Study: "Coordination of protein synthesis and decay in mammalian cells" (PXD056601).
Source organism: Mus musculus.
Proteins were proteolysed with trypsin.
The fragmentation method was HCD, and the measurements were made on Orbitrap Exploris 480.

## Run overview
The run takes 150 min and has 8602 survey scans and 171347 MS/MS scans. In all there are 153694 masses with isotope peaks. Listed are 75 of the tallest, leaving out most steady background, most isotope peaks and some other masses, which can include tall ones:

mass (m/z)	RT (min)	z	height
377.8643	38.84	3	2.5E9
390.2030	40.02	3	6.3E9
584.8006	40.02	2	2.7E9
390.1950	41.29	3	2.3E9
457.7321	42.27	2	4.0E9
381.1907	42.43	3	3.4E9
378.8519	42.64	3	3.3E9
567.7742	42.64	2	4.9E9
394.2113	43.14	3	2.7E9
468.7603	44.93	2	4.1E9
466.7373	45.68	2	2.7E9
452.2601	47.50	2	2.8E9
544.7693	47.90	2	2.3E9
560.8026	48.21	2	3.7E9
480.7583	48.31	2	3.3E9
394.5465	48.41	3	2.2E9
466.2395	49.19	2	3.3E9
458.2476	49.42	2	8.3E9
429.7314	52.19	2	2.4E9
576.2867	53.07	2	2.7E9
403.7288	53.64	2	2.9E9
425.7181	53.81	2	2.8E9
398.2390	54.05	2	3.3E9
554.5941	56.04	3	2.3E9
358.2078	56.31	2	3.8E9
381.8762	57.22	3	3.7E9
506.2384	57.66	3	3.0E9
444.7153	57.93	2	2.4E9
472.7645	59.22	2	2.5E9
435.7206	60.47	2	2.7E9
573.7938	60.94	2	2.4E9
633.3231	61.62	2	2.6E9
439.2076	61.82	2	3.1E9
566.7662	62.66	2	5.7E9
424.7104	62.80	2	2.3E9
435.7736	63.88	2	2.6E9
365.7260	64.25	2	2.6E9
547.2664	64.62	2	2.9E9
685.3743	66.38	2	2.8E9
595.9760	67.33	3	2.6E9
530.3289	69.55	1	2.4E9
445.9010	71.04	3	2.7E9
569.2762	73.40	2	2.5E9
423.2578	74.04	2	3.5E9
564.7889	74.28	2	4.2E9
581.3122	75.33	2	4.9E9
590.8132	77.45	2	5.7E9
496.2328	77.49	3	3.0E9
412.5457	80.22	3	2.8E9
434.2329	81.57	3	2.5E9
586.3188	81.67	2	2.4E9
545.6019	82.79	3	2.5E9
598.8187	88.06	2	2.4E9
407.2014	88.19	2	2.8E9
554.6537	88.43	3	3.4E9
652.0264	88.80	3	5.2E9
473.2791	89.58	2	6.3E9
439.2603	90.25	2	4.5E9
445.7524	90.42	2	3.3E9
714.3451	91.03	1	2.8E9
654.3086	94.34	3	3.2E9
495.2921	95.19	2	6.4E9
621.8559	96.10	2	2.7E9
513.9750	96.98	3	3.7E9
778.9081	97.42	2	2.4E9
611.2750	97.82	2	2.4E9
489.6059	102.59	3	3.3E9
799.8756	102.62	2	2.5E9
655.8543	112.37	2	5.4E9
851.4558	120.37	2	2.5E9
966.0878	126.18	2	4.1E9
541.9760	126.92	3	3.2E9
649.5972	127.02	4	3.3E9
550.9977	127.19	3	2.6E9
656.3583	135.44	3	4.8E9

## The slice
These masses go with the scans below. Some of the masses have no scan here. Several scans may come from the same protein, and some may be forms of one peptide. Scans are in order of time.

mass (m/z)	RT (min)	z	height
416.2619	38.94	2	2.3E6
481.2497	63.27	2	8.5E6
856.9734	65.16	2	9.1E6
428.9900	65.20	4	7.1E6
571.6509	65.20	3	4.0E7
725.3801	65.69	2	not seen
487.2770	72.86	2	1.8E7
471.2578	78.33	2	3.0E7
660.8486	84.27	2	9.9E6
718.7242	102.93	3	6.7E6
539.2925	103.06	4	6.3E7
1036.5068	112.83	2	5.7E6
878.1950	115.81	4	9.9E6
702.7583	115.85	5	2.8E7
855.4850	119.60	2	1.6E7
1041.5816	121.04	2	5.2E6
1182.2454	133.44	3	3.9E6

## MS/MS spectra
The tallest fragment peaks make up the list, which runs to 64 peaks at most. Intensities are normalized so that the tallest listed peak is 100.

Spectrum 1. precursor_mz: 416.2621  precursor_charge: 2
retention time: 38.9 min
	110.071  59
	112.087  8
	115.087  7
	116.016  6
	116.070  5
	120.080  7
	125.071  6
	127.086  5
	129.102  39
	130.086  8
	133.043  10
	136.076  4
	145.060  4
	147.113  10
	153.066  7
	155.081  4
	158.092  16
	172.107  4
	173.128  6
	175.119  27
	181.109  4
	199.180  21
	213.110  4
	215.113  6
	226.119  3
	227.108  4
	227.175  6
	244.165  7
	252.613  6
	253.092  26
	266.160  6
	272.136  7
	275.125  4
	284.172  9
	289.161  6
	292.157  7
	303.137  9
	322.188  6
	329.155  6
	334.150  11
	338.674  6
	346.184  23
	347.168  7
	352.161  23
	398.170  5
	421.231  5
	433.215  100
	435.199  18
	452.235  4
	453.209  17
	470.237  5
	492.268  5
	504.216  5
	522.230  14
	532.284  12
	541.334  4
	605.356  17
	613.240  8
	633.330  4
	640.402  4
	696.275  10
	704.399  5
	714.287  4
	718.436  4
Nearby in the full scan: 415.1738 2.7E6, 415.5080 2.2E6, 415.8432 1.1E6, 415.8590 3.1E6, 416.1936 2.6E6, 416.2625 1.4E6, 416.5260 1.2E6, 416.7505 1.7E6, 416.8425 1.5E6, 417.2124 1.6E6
Fragment ions: y(1) +K at 147.113; y(2) +H at 284.172; y(3) +H at 421.231; y(4) +A at 492.268; y(5) +L at 605.356; y(6) +L at 718.436; b(2) +LL at 227.175; y(1)-H2O at 129.102; y(1)-NH3 at 130.086; y(2)-H2O at 266.160; a(2) at 199.180; int LAH at 322.188; Imm-H at 110.071
Candidate sequences:
#1 LLLAHHK (99%)
Protein: Exportin-6 (Xpo6, Q924Z6)

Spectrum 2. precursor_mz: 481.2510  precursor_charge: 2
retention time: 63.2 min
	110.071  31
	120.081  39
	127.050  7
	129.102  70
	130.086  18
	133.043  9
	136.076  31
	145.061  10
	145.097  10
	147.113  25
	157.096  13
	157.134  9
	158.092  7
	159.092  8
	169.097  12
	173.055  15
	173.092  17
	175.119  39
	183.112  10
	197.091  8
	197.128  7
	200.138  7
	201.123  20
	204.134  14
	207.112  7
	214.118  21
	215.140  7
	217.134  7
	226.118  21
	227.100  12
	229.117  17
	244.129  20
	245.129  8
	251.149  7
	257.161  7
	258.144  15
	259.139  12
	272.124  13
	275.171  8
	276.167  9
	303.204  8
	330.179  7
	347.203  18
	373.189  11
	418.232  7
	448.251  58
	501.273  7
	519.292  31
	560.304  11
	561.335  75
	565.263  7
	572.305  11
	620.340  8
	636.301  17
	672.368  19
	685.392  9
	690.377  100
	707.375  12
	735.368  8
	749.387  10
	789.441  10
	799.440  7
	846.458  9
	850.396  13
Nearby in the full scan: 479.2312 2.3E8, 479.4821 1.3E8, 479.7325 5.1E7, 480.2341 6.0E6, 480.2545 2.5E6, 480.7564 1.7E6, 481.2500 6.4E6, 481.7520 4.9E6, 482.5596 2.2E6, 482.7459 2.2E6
Fragment ions: y(1) +K at 147.113; y(2) +G at 204.134; y(3) +A at 275.171; y(8) at 789.441; b(2) +DG at 173.055; y(1)-H2O at 129.102; y(1)-NH3 at 130.086; y(3)-H2O at 257.161; y(3)-NH3 at 258.144; a(2) at 145.061
Candidate sequences:
#1 DGKSLDAAGK (90%)
Protein: Deoxynucleoside triphosphate triphosphohydrolase SAMHD1 (Samhd1, Q60710)

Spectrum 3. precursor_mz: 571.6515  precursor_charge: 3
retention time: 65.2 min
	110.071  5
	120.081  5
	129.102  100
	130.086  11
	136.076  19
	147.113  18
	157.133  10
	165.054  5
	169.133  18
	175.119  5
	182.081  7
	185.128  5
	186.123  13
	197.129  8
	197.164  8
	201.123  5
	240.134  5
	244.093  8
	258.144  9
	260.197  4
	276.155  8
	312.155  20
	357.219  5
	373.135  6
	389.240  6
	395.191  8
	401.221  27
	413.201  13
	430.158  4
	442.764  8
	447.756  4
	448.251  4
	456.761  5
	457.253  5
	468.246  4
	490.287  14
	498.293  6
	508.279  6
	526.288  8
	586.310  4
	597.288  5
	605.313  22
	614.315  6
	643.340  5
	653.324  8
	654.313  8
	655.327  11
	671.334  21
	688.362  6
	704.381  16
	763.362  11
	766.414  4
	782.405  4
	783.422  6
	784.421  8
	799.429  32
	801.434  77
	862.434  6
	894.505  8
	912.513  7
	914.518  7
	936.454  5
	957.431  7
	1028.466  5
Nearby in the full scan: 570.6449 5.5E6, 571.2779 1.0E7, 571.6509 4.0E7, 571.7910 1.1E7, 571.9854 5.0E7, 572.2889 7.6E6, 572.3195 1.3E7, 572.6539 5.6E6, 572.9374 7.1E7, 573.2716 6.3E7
Fragment ions: y(1) +K at 147.113; y(2) +E at 276.155; y(3) +L at 389.240; y(4) +T at 490.287; y(5) +D at 605.313; y(6) +V at 704.381; y(7) +P at 801.434; y(7)^2+ at 401.221; y(8) +I at 914.518; b(5) at 614.315; b(6) +G at 671.334; b(7) +K at 799.429; b(8) +I at 912.513; b(8)^2+ at 456.761; y(1)-H2O at 129.102; y(1)-NH3 at 130.086; y(2)-H2O at 258.144; y(7)-H2O at 783.422; b(4)-NH3 at 468.246; b(5)-NH3 at 597.288; b(6)-H2O at 653.324; b(6)-NH3 at 654.313; b(7)-NH3 at 782.405; b(8)-H2O at 894.505; b(8)-H2O^2+ at 447.756; b(8)-NH3^2+ at 448.251; a(6) at 643.340; int PV-CO at 169.133; int GK at 186.123; int PV at 197.129; int DQ at 244.093; int PVD at 312.155; int DQE at 373.135; int PVDT at 413.201; int DQEG at 430.158; int PVDTL at 526.288; int PVDTLE at 655.327
Candidate sequences:
#1 KIDQEGKIPVDTLEK (99%)
Protein: Complex I assembly factor ACAD9, mitochondrial (Acad9, Q8JZN5)

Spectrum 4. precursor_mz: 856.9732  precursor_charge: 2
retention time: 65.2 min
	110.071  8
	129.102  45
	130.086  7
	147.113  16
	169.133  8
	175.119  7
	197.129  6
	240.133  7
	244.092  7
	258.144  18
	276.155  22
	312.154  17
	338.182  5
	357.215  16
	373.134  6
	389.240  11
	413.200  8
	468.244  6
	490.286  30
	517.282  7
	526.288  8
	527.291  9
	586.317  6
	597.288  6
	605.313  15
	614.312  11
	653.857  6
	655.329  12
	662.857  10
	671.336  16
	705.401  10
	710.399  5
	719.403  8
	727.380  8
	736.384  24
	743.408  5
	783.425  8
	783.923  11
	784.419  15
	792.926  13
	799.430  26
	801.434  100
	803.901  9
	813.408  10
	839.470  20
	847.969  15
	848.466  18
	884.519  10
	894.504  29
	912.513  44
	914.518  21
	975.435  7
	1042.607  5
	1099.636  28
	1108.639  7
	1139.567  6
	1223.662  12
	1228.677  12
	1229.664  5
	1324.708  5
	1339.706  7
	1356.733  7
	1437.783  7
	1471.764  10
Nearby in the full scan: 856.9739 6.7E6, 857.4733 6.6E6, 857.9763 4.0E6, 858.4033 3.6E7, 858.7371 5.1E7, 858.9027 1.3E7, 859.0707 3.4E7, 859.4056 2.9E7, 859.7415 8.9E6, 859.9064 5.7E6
Same neutral mass as scan 3, in a different charge state and at about the same time. Shared peaks include scan 3's b(8), y(1), y(2), y(3), y(4), y(5), y(7) and y(8).
Fragment ions: y(1) +K at 147.113; y(2) +E at 276.155; y(3) +L at 389.240; y(4) +T at 490.286; y(5) +D at 605.313; y(7) +PV at 801.434; y(8) +I at 914.518; y(9) +K at 1042.607; y(10) +G at 1099.636; y(11) +E at 1228.677; y(12) +Q at 1356.733; y(13) +D at 1471.764; y(13)^2+ at 736.384; y(14)^2+ +I at 792.926; b(3) +KID at 357.215; b(5) +QE at 614.312; b(6) +G at 671.336; b(7) +K at 799.430; b(8) +I at 912.513; b(10) +PV at 1108.639; b(11) +D at 1223.662; b(12) +T at 1324.708; b(12)^2+ at 662.857; b(13) +L at 1437.783; b(13)^2+ at 719.403; b(14)^2+ +E at 783.923; y(1)-H2O at 129.102; y(1)-NH3 at 130.086; y(2)-H2O at 258.144; y(7)-H2O at 783.425; y(12)-NH3 at 1339.706; y(13)-H2O^2+ at 727.380; b(4)-NH3 at 468.244; b(5)-NH3 at 597.288; b(8)-H2O at 894.504; b(12)-H2O^2+ at 653.857; b(13)-H2O^2+ at 710.399; a(5) at 586.317; a(8) at 884.519; precursor-H2O^2+ at 847.969; precursor-NH3^2+ at 848.466; int PV-CO at 169.133; int PV at 197.129; int DQ at 244.092; int PVD at 312.154; int DQE at 373.134; int PVDT at 413.200; int PVDTL at 526.288; int PVDTLE at 655.329; b(14)^2+ isotope at 784.419
Candidate sequences:
#1 KIDQEGKIPVDTLEK (99%)
Protein: Complex I assembly factor ACAD9, mitochondrial (Acad9, Q8JZN5)

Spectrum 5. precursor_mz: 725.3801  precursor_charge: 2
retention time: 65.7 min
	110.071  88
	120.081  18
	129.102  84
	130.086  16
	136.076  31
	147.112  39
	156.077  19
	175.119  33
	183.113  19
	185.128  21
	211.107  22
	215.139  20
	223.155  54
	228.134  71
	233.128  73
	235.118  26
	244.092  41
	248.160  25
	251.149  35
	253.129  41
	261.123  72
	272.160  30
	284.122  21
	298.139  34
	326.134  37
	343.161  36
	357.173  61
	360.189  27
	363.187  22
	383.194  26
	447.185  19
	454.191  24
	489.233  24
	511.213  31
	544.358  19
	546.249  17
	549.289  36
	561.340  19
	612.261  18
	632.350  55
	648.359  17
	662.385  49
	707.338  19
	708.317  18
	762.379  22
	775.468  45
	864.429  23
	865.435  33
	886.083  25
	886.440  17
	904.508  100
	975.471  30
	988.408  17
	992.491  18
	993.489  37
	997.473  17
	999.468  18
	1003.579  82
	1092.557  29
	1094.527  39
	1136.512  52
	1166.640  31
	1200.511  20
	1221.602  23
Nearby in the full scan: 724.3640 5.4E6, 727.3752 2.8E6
Fragment ions: y(1) +K at 147.112; y(6) at 561.340; y(7) +T at 662.385; y(8) +I at 775.468; y(9) +E at 904.508; y(10) +V at 1003.579; y(11) +Y at 1166.640; y(12)^2+ +P at 632.350; b(3) +ADP at 284.122; b(4) +Y at 447.185; b(5) +V at 546.249; y(1)-H2O at 129.102; y(1)-NH3 at 130.086; int ITG at 272.160; int PYV at 360.189; int PYVE at 489.233; Imm-Y at 136.076
Candidate sequences:
#1 ADPYVEITGTAGKK (99%)
Protein: Deoxynucleoside triphosphate triphosphohydrolase SAMHD1 (Samhd1, Q60710)
Probable co-eluting peptide: INEVQTDVSVDTK, 2+, precursor 724.36. Ions: b(2) at 228.134; y(2) at 248.160; b(3) at 357.173; y(3) at 363.187; y(5) at 549.289; y(6) at 648.359; y(8) at 864.429; y(9) at 992.491

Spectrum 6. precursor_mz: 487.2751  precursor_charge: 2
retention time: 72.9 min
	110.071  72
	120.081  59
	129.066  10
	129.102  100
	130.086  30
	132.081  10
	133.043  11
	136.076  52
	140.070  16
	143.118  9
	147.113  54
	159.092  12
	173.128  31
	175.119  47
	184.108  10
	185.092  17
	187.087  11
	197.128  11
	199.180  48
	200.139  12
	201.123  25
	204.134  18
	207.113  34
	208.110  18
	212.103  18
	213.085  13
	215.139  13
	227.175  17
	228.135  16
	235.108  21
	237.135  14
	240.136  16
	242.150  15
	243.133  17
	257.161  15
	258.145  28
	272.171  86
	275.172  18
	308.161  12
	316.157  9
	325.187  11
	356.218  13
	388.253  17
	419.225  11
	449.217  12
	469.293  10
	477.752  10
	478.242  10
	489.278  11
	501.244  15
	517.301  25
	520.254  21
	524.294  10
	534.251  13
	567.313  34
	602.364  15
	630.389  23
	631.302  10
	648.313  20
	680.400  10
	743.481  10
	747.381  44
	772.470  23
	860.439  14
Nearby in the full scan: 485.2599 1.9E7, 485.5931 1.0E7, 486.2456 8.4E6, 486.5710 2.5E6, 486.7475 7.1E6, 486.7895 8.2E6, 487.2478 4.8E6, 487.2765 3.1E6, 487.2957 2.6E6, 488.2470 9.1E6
Fragment ions: y(1) +K at 147.113; y(4) +C[Carbamidomethyl]AA at 449.217; y(5) +A at 520.254; y(7) +NI at 747.381; b(2) +LL at 227.175; y(1)-H2O at 129.102; y(1)-NH3 at 130.086; y(2)-H2O at 200.139; y(2)-NH3 at 201.123; a(2) at 199.180; Imm-C(cam) at 133.043
Candidate sequences:
#1 LLNIAC[Carbamidomethyl]AAK (90%)
Protein: Rap guanine nucleotide exchange factor 2 (Rapgef2, Q8CHG7)

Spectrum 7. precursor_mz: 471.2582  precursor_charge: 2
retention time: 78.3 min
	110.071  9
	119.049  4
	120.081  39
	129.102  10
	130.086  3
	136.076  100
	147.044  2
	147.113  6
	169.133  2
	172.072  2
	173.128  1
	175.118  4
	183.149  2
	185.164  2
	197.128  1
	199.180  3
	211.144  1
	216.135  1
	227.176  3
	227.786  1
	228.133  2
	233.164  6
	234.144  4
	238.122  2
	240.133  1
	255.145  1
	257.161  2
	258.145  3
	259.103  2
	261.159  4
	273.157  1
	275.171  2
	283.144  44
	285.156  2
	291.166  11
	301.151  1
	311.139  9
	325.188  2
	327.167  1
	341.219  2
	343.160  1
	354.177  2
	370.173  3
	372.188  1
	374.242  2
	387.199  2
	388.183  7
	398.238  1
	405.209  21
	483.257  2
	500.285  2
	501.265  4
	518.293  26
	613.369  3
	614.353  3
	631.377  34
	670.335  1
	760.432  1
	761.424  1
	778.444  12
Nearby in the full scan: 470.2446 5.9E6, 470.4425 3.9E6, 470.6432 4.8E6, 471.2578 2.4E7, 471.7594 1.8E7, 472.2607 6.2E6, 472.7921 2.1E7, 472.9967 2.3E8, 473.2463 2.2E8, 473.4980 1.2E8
Fragment ions: y(1) +K at 147.113; y(2) +S at 234.144; y(3) +G at 291.166; y(4) +N at 405.209; y(5) +L at 518.293; y(6) +I at 631.377; y(7) +F at 778.444; b(2) +YF at 311.139; y(1)-H2O at 129.102; y(1)-NH3 at 130.086; y(2)-H2O at 216.135; y(3)-H2O at 273.157; y(4)-H2O at 387.199; y(4)-NH3 at 388.183; y(5)-H2O at 500.285; y(5)-NH3 at 501.265; y(6)-H2O at 613.369; y(6)-NH3 at 614.353; y(7)-H2O at 760.432; y(7)-NH3 at 761.424; a(2) at 283.144; int NG at 172.072; int IL-CO at 199.180; int IL at 227.176; int LN at 228.133; int FI-CO at 233.164; int NGS at 259.103; int FI at 261.159; int LNG at 285.156; int ILN at 341.219; int LNGS at 372.188; int FIL at 374.242; int ILNG at 398.238; Imm-F at 120.081; Imm-Y at 136.076
Candidate sequences:
#1 YFILNGSK (99%)
Protein: Complex I assembly factor ACAD9, mitochondrial (Acad9, Q8JZN5)

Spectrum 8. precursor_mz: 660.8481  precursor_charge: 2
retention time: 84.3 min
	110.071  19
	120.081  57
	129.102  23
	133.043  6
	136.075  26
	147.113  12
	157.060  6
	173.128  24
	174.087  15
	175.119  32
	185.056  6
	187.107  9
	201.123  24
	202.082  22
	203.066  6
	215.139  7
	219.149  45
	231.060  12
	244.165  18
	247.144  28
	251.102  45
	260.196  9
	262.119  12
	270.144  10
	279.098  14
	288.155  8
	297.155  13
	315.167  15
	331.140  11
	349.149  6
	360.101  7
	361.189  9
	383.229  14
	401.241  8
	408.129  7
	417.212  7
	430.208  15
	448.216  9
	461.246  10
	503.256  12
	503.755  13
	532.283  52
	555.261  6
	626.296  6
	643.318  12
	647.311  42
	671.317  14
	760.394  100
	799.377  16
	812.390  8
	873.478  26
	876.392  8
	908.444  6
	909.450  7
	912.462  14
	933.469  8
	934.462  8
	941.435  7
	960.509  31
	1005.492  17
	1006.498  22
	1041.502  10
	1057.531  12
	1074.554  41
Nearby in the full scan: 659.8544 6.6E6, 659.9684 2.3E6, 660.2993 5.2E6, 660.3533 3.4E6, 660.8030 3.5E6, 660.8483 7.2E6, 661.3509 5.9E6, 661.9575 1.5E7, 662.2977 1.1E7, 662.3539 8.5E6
Fragment ions: y(1) +R at 175.119; y(4) +SAQ at 461.246; y(5) +A at 532.283; y(6) +D at 647.311; y(7) +I at 760.394; y(8) +I at 873.478; y(9) +S at 960.509; y(10) +N at 1074.554; b(2) +VF at 247.144; b(3) +N at 361.189; b(4) +S at 448.216; y(10)-NH3 at 1057.531; b(4)-H2O at 430.208; a(2) at 219.149; int SI-CO at 173.128; int SI at 201.123; int FN at 262.119; int FNS-H2O at 331.140; int FNS at 349.149; Imm-F at 120.081
Candidate sequences:
#1 VFNSIIDASAQR (99%)
Protein: Exportin-6 (Xpo6, Q924Z6)
Probable co-eluting peptide: NSLESYAFNM[Oxidation]K, 2+, precursor 660.30. Ions: y(1) at 147.113; b(2) at 202.082; b(3) at 315.167; y(4) at 555.261; y(5) at 626.296; y(7) at 876.392

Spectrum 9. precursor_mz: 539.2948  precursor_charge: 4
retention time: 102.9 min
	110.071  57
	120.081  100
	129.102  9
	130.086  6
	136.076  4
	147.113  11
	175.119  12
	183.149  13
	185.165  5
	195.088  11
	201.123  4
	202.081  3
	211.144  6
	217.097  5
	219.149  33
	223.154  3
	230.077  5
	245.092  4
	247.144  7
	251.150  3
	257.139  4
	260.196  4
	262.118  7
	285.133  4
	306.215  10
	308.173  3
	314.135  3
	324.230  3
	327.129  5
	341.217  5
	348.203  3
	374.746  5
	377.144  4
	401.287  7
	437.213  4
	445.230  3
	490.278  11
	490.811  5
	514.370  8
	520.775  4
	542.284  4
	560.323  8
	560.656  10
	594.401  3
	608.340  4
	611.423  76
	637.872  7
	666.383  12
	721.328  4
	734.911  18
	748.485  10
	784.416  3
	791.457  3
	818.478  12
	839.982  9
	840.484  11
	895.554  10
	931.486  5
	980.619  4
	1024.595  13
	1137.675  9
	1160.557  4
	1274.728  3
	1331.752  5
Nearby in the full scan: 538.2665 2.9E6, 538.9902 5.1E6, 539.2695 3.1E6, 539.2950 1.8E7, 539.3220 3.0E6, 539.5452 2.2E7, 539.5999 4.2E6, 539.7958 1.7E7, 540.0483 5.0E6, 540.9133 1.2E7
Fragment ions: y(1) +R at 175.119; y(3) +LI at 401.287; y(4) +L at 514.370; y(5) +P at 611.423; y(5)^2+ at 306.215; y(6) +H at 748.485; y(6)^2+ at 374.746; y(7) +F at 895.554; y(8) +E at 1024.595; y(9) +I at 1137.675; y(10) +H at 1274.728; y(10)^2+ at 637.872; y(11) +G at 1331.752; y(11)^2+ at 666.383; y(12)^2+ +H at 734.911; y(12)^3+ at 490.278; y(13)^2+ +I at 791.457; y(14)^2+ +P at 839.982; y(14)^3+ at 560.323; b(2) +VF at 247.144; y(5)-NH3 at 594.401; a(2) at 219.149; int PI-CO at 183.149; int HG at 195.088; int ND-CO at 202.081; int PI at 211.144; int IH-CO at 223.154; int ND at 230.077; int IH at 251.150; int FH-CO at 257.139; int FN at 262.118; int FH at 285.133; int IHG at 308.173; int PLL at 324.230; int NDP at 327.129; int PIH at 348.203; int FND at 377.144; int GHIE at 437.213; int IHGH at 445.230; int PIHGH at 542.284; Imm-H at 110.071; Imm-F at 120.081; y(14)^3+ isotope at 560.656; y(14)^2+ isotope at 840.484
Candidate sequences:
#1 VFNDPIHGHIEFHPLLIR (99%)
Protein: Deoxynucleoside triphosphate triphosphohydrolase SAMHD1 (Samhd1, Q60710)

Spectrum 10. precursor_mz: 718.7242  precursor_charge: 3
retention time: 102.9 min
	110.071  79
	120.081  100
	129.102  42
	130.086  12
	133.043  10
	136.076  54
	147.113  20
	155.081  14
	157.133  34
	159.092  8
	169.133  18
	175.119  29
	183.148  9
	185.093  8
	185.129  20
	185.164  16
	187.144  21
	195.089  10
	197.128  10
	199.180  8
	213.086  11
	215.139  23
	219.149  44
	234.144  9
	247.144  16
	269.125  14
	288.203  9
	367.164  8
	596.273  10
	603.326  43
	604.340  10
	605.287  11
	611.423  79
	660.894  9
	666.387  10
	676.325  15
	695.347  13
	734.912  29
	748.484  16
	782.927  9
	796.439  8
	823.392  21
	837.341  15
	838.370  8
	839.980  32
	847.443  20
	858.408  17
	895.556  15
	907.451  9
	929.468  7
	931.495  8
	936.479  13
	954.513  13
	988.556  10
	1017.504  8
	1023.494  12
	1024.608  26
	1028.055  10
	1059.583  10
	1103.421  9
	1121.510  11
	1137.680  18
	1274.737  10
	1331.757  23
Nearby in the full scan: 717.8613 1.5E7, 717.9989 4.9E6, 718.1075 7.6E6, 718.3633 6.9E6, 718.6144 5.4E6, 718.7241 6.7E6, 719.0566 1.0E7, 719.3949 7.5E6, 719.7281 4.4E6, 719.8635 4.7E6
Same neutral mass as scan 9, in a different charge state and at about the same time. Shared peaks include that scan's y(6), y(7), y(9), y(10), y(11), y(11)^2+, y(12)^2+ and y(14)^2+.
Fragment ions: y(1) +R at 175.119; y(2) +I at 288.203; y(5) +PLL at 611.423; y(6) +H at 748.484; y(7) +F at 895.556; y(9) +IE at 1137.680; y(10) +H at 1274.737; y(11) +G at 1331.757; y(11)^2+ at 666.387; y(12)^2+ +H at 734.912; y(14)^2+ +PI at 839.980; y(16)^2+ +ND at 954.513; y(17)^2+ +F at 1028.055; b(2) +VF at 247.144; a(2) at 219.149; int HG at 195.089; Imm-H at 110.071; Imm-F at 120.081
Candidate sequences:
#1 VFNDPIHGHIEFHPLLIR (99%)
Protein: Deoxynucleoside triphosphate triphosphohydrolase SAMHD1 (Samhd1, Q60710)
Probable co-eluting peptide: DPNDHTVC[Carbamidomethyl]YLLFANQSEK, 3+, precursor 717.66. Ions: y(1) at 147.113; b(2) at 213.086; y(5) at 605.287; y(6) at 676.325; y(7) at 823.392; y(8) at 936.479

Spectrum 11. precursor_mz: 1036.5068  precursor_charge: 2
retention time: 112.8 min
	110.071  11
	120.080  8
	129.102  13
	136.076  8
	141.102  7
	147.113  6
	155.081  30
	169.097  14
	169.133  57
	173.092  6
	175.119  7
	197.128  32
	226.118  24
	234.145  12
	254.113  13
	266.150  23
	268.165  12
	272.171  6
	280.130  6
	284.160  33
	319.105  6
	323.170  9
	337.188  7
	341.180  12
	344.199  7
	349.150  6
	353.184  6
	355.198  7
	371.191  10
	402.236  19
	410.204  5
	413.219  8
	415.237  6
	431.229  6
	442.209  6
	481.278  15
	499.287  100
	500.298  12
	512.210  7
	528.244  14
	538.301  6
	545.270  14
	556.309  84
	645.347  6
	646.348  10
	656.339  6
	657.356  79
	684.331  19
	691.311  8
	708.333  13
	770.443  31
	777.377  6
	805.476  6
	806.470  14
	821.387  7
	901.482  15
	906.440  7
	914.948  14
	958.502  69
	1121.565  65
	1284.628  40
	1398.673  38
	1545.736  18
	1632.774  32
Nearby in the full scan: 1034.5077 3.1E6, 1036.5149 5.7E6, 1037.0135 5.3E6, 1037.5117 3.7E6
Fragment ions: y(1) +K at 147.113; y(2) +S at 234.145; y(4) +PA at 402.236; y(5) +P at 499.287; y(6) +G at 556.309; y(7) +T at 657.356; y(8) +I at 770.443; y(9) +M at 901.482; y(10) +G at 958.502; y(11) +Y at 1121.565; y(12) +Y at 1284.628; y(13) +N at 1398.673; y(14) +F at 1545.736; y(15) +S at 1632.774; y(17)^2+ +PV at 914.948; b(2) +AT at 173.092; b(4) +AP at 341.180; y(1)-H2O at 129.102; y(5)-H2O at 481.278; y(6)-H2O at 538.301; y(17)-NH3^2+ at 906.440; b(2)-H2O at 155.081; b(3)-H2O at 226.118; b(4)-H2O at 323.170; b(7)-H2O at 656.339; int AP-CO at 141.102; int AP at 169.097; int PV-CO at 169.133; int PV at 197.128; int PPA at 266.150; int APV at 268.165; int PVS at 284.160; int SFN at 349.150; int TGPP at 353.184; int APVS at 355.198; int PVSF at 431.229; int SFNY at 512.210; int PVSFN at 545.270; int PVSFNY at 708.333; Imm-F at 120.080; Imm-Y at 136.076
Candidate sequences:
#1 ATAPVSFNYYGMITGPPASK (99%)
Protein: BRO1 domain-containing protein BROX (Brox, Q8K2Q7)

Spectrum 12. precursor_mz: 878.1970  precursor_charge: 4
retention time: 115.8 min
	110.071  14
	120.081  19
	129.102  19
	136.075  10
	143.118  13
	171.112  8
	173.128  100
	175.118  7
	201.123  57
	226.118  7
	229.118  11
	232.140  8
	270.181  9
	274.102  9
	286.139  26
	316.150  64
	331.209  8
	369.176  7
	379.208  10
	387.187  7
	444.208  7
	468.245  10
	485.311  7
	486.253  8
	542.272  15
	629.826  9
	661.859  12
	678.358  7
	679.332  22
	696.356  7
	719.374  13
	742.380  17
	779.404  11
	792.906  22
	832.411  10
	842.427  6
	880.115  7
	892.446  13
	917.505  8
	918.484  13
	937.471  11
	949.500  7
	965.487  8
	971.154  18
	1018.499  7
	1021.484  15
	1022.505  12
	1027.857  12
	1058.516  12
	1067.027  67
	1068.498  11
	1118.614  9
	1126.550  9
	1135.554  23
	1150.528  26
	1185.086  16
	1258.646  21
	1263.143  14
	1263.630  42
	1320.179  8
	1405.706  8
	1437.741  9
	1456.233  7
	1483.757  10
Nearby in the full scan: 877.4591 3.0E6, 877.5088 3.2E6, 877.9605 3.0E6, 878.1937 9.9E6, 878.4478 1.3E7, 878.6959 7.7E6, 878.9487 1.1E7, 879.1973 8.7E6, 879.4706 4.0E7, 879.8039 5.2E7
Fragment ions: y(1) +R at 175.118; y(2) +G at 232.140; y(3) +F at 379.208; y(4) +Y at 542.272; y(5) +H at 679.332; y(7) +NV at 892.446; y(8) +E at 1021.484; y(9) +E at 1150.528; y(10) +L at 1263.630; y(11)^2+ +K at 696.356; y(14)^2+ +SAN at 832.411; y(18)^2+ at 1018.499; y(19)^2+ +P at 1067.027; y(20)^2+ +H at 1135.554; y(21)^2+ +V at 1185.086; y(23)^2+ +GV at 1263.143; y(23)^3+ at 842.427; y(24)^3+ +L at 880.115; y(26)^2+ +GD at 1405.706; y(26)^3+ at 937.471; y(27)^2+ +T at 1456.233; y(27)^3+ at 971.154; y(29)^3+ +GL at 1027.857; b(2) +TV at 201.123; b(3) +D at 316.150; b(5) +LG at 486.253; y(19)-NH3^2+ at 1058.516; y(20)-H2O^2+ at 1126.550; b(5)-H2O at 468.245; a(2) at 173.128; int LG-CO at 143.118; int LG at 171.112; int DL at 229.118; int LGV at 270.181; int TGD at 274.102; int DLG at 286.139; int LTGD at 387.187; Imm-H at 110.071; Imm-F at 120.081; Imm-Y at 136.075
Candidate sequences:
#1 TVDLGLTGDLGVVHPSLGDSANKLEENVHYFGR (99%)
Protein: Complex I assembly factor ACAD9, mitochondrial (Acad9, Q8JZN5)

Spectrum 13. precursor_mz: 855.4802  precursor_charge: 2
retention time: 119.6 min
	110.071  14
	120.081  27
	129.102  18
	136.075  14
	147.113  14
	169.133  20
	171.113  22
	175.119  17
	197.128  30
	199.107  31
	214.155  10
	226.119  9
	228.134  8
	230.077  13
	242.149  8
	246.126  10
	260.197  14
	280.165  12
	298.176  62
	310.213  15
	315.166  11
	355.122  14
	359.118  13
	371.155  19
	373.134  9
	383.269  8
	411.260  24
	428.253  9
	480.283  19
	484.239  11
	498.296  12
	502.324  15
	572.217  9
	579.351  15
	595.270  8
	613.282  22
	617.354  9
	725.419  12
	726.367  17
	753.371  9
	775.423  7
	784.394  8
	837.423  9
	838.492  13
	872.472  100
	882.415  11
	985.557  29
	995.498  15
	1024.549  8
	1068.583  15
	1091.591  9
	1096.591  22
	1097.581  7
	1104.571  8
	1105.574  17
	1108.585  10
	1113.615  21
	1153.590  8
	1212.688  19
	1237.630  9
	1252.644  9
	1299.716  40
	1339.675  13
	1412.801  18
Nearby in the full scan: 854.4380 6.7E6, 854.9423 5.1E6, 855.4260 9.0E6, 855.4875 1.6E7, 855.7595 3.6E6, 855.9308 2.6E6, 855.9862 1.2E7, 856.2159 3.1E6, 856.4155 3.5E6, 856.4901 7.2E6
Fragment ions: none made
Candidate sequences: no peptide assigned

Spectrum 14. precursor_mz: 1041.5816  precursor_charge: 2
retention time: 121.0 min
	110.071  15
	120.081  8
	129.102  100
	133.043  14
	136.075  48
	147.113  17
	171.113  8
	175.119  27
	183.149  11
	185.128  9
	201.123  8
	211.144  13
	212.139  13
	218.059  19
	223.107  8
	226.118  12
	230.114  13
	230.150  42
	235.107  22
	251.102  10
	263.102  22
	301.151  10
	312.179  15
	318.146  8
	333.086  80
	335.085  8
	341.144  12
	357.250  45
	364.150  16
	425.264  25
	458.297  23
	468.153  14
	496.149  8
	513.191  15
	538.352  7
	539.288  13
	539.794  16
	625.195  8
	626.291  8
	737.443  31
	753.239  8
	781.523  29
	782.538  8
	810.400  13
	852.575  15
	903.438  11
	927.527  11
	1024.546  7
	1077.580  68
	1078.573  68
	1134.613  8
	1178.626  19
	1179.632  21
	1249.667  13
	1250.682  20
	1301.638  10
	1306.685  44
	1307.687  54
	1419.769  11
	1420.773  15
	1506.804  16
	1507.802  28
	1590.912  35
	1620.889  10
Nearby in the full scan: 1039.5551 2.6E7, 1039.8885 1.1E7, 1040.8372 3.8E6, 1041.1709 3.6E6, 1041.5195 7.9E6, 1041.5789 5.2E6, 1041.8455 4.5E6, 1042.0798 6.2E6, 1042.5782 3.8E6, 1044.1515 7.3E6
Fragment ions: y(1) +K at 147.113; y(3) +PL at 357.250; y(4) +T at 458.297; y(7) +PLI at 781.523; y(15) at 1590.912; b(2) +DF at 263.102; b(3) +T at 364.150; b(12) at 1301.638; y(1)-H2O at 129.102; a(2) at 235.107; Imm-F at 120.081
Candidate sequences:
#1 DFTKPQDGDIIAPLITPLK (90%)
Protein: Deoxynucleoside triphosphate triphosphohydrolase SAMHD1 (Samhd1, Q60710)

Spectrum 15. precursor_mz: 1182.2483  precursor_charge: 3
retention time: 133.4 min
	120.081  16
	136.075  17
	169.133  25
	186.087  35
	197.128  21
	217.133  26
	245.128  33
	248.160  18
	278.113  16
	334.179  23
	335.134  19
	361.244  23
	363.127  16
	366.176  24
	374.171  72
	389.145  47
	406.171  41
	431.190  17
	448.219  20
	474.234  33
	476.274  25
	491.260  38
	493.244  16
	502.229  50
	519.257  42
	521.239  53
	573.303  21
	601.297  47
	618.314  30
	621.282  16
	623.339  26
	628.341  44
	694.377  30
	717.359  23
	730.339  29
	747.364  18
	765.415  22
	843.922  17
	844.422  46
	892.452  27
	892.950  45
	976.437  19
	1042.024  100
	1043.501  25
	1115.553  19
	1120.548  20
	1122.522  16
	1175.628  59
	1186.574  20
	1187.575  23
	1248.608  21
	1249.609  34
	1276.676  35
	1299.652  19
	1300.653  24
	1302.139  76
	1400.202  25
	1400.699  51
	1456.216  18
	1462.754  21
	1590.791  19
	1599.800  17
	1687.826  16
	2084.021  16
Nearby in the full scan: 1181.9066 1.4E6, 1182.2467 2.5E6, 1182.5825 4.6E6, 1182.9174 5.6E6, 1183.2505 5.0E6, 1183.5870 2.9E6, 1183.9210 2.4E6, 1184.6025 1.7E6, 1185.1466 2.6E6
Fragment ions: none made
Candidate sequences: not identified

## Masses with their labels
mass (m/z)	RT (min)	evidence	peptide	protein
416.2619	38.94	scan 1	LLLAHHK	Xpo6
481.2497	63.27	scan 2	DGKSLDAAGK	Samhd1
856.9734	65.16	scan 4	KIDQEGKIPVDTLEK	Acad9
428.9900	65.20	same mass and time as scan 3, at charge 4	KIDQEGKIPVDTLEK	Acad9
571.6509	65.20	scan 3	KIDQEGKIPVDTLEK	Acad9
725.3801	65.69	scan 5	ADPYVEITGTAGKK	Samhd1
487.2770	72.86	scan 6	LLNIAC[Carbamidomethyl]AAK	Rapgef2
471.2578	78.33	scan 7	YFILNGSK	Acad9
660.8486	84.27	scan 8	VFNSIIDASAQR	Xpo6
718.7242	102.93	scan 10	VFNDPIHGHIEFHPLLIR	Samhd1
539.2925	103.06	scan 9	VFNDPIHGHIEFHPLLIR	Samhd1
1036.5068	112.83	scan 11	ATAPVSFNYYGMITGPPASK	Brox
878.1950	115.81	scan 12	TVDLGLTGDLGVVHPSLGDSANKLEENVHYFGR	Acad9
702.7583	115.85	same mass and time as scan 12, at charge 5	TVDLGLTGDLGVVHPSLGDSANKLEENVHYFGR	Acad9
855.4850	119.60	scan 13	not assigned	-
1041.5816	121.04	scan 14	DFTKPQDGDIIAPLITPLK	Samhd1
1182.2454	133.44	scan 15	not assigned	-

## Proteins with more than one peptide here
- Scans 1 and 8: 2 peptides of Exportin-6 (Xpo6, Q924Z6). These scans cover residues 94-100 and 702-713 of its 1125 residues.
- Scans 2, 5, 9, 10 and 14: 4 peptides of Deoxynucleoside triphosphate triphosphohydrolase SAMHD1 (Samhd1, Q60710). These scans cover residues 149-166, 436-449, 600-609 and 619-637 of its 658 residues.
- Scans 3, 4, 7 and 12: 3 peptides of Complex I assembly factor ACAD9, mitochondrial (Acad9, Q8JZN5). These scans cover residues 90-104, 208-215 and 482-514 of its 625 residues.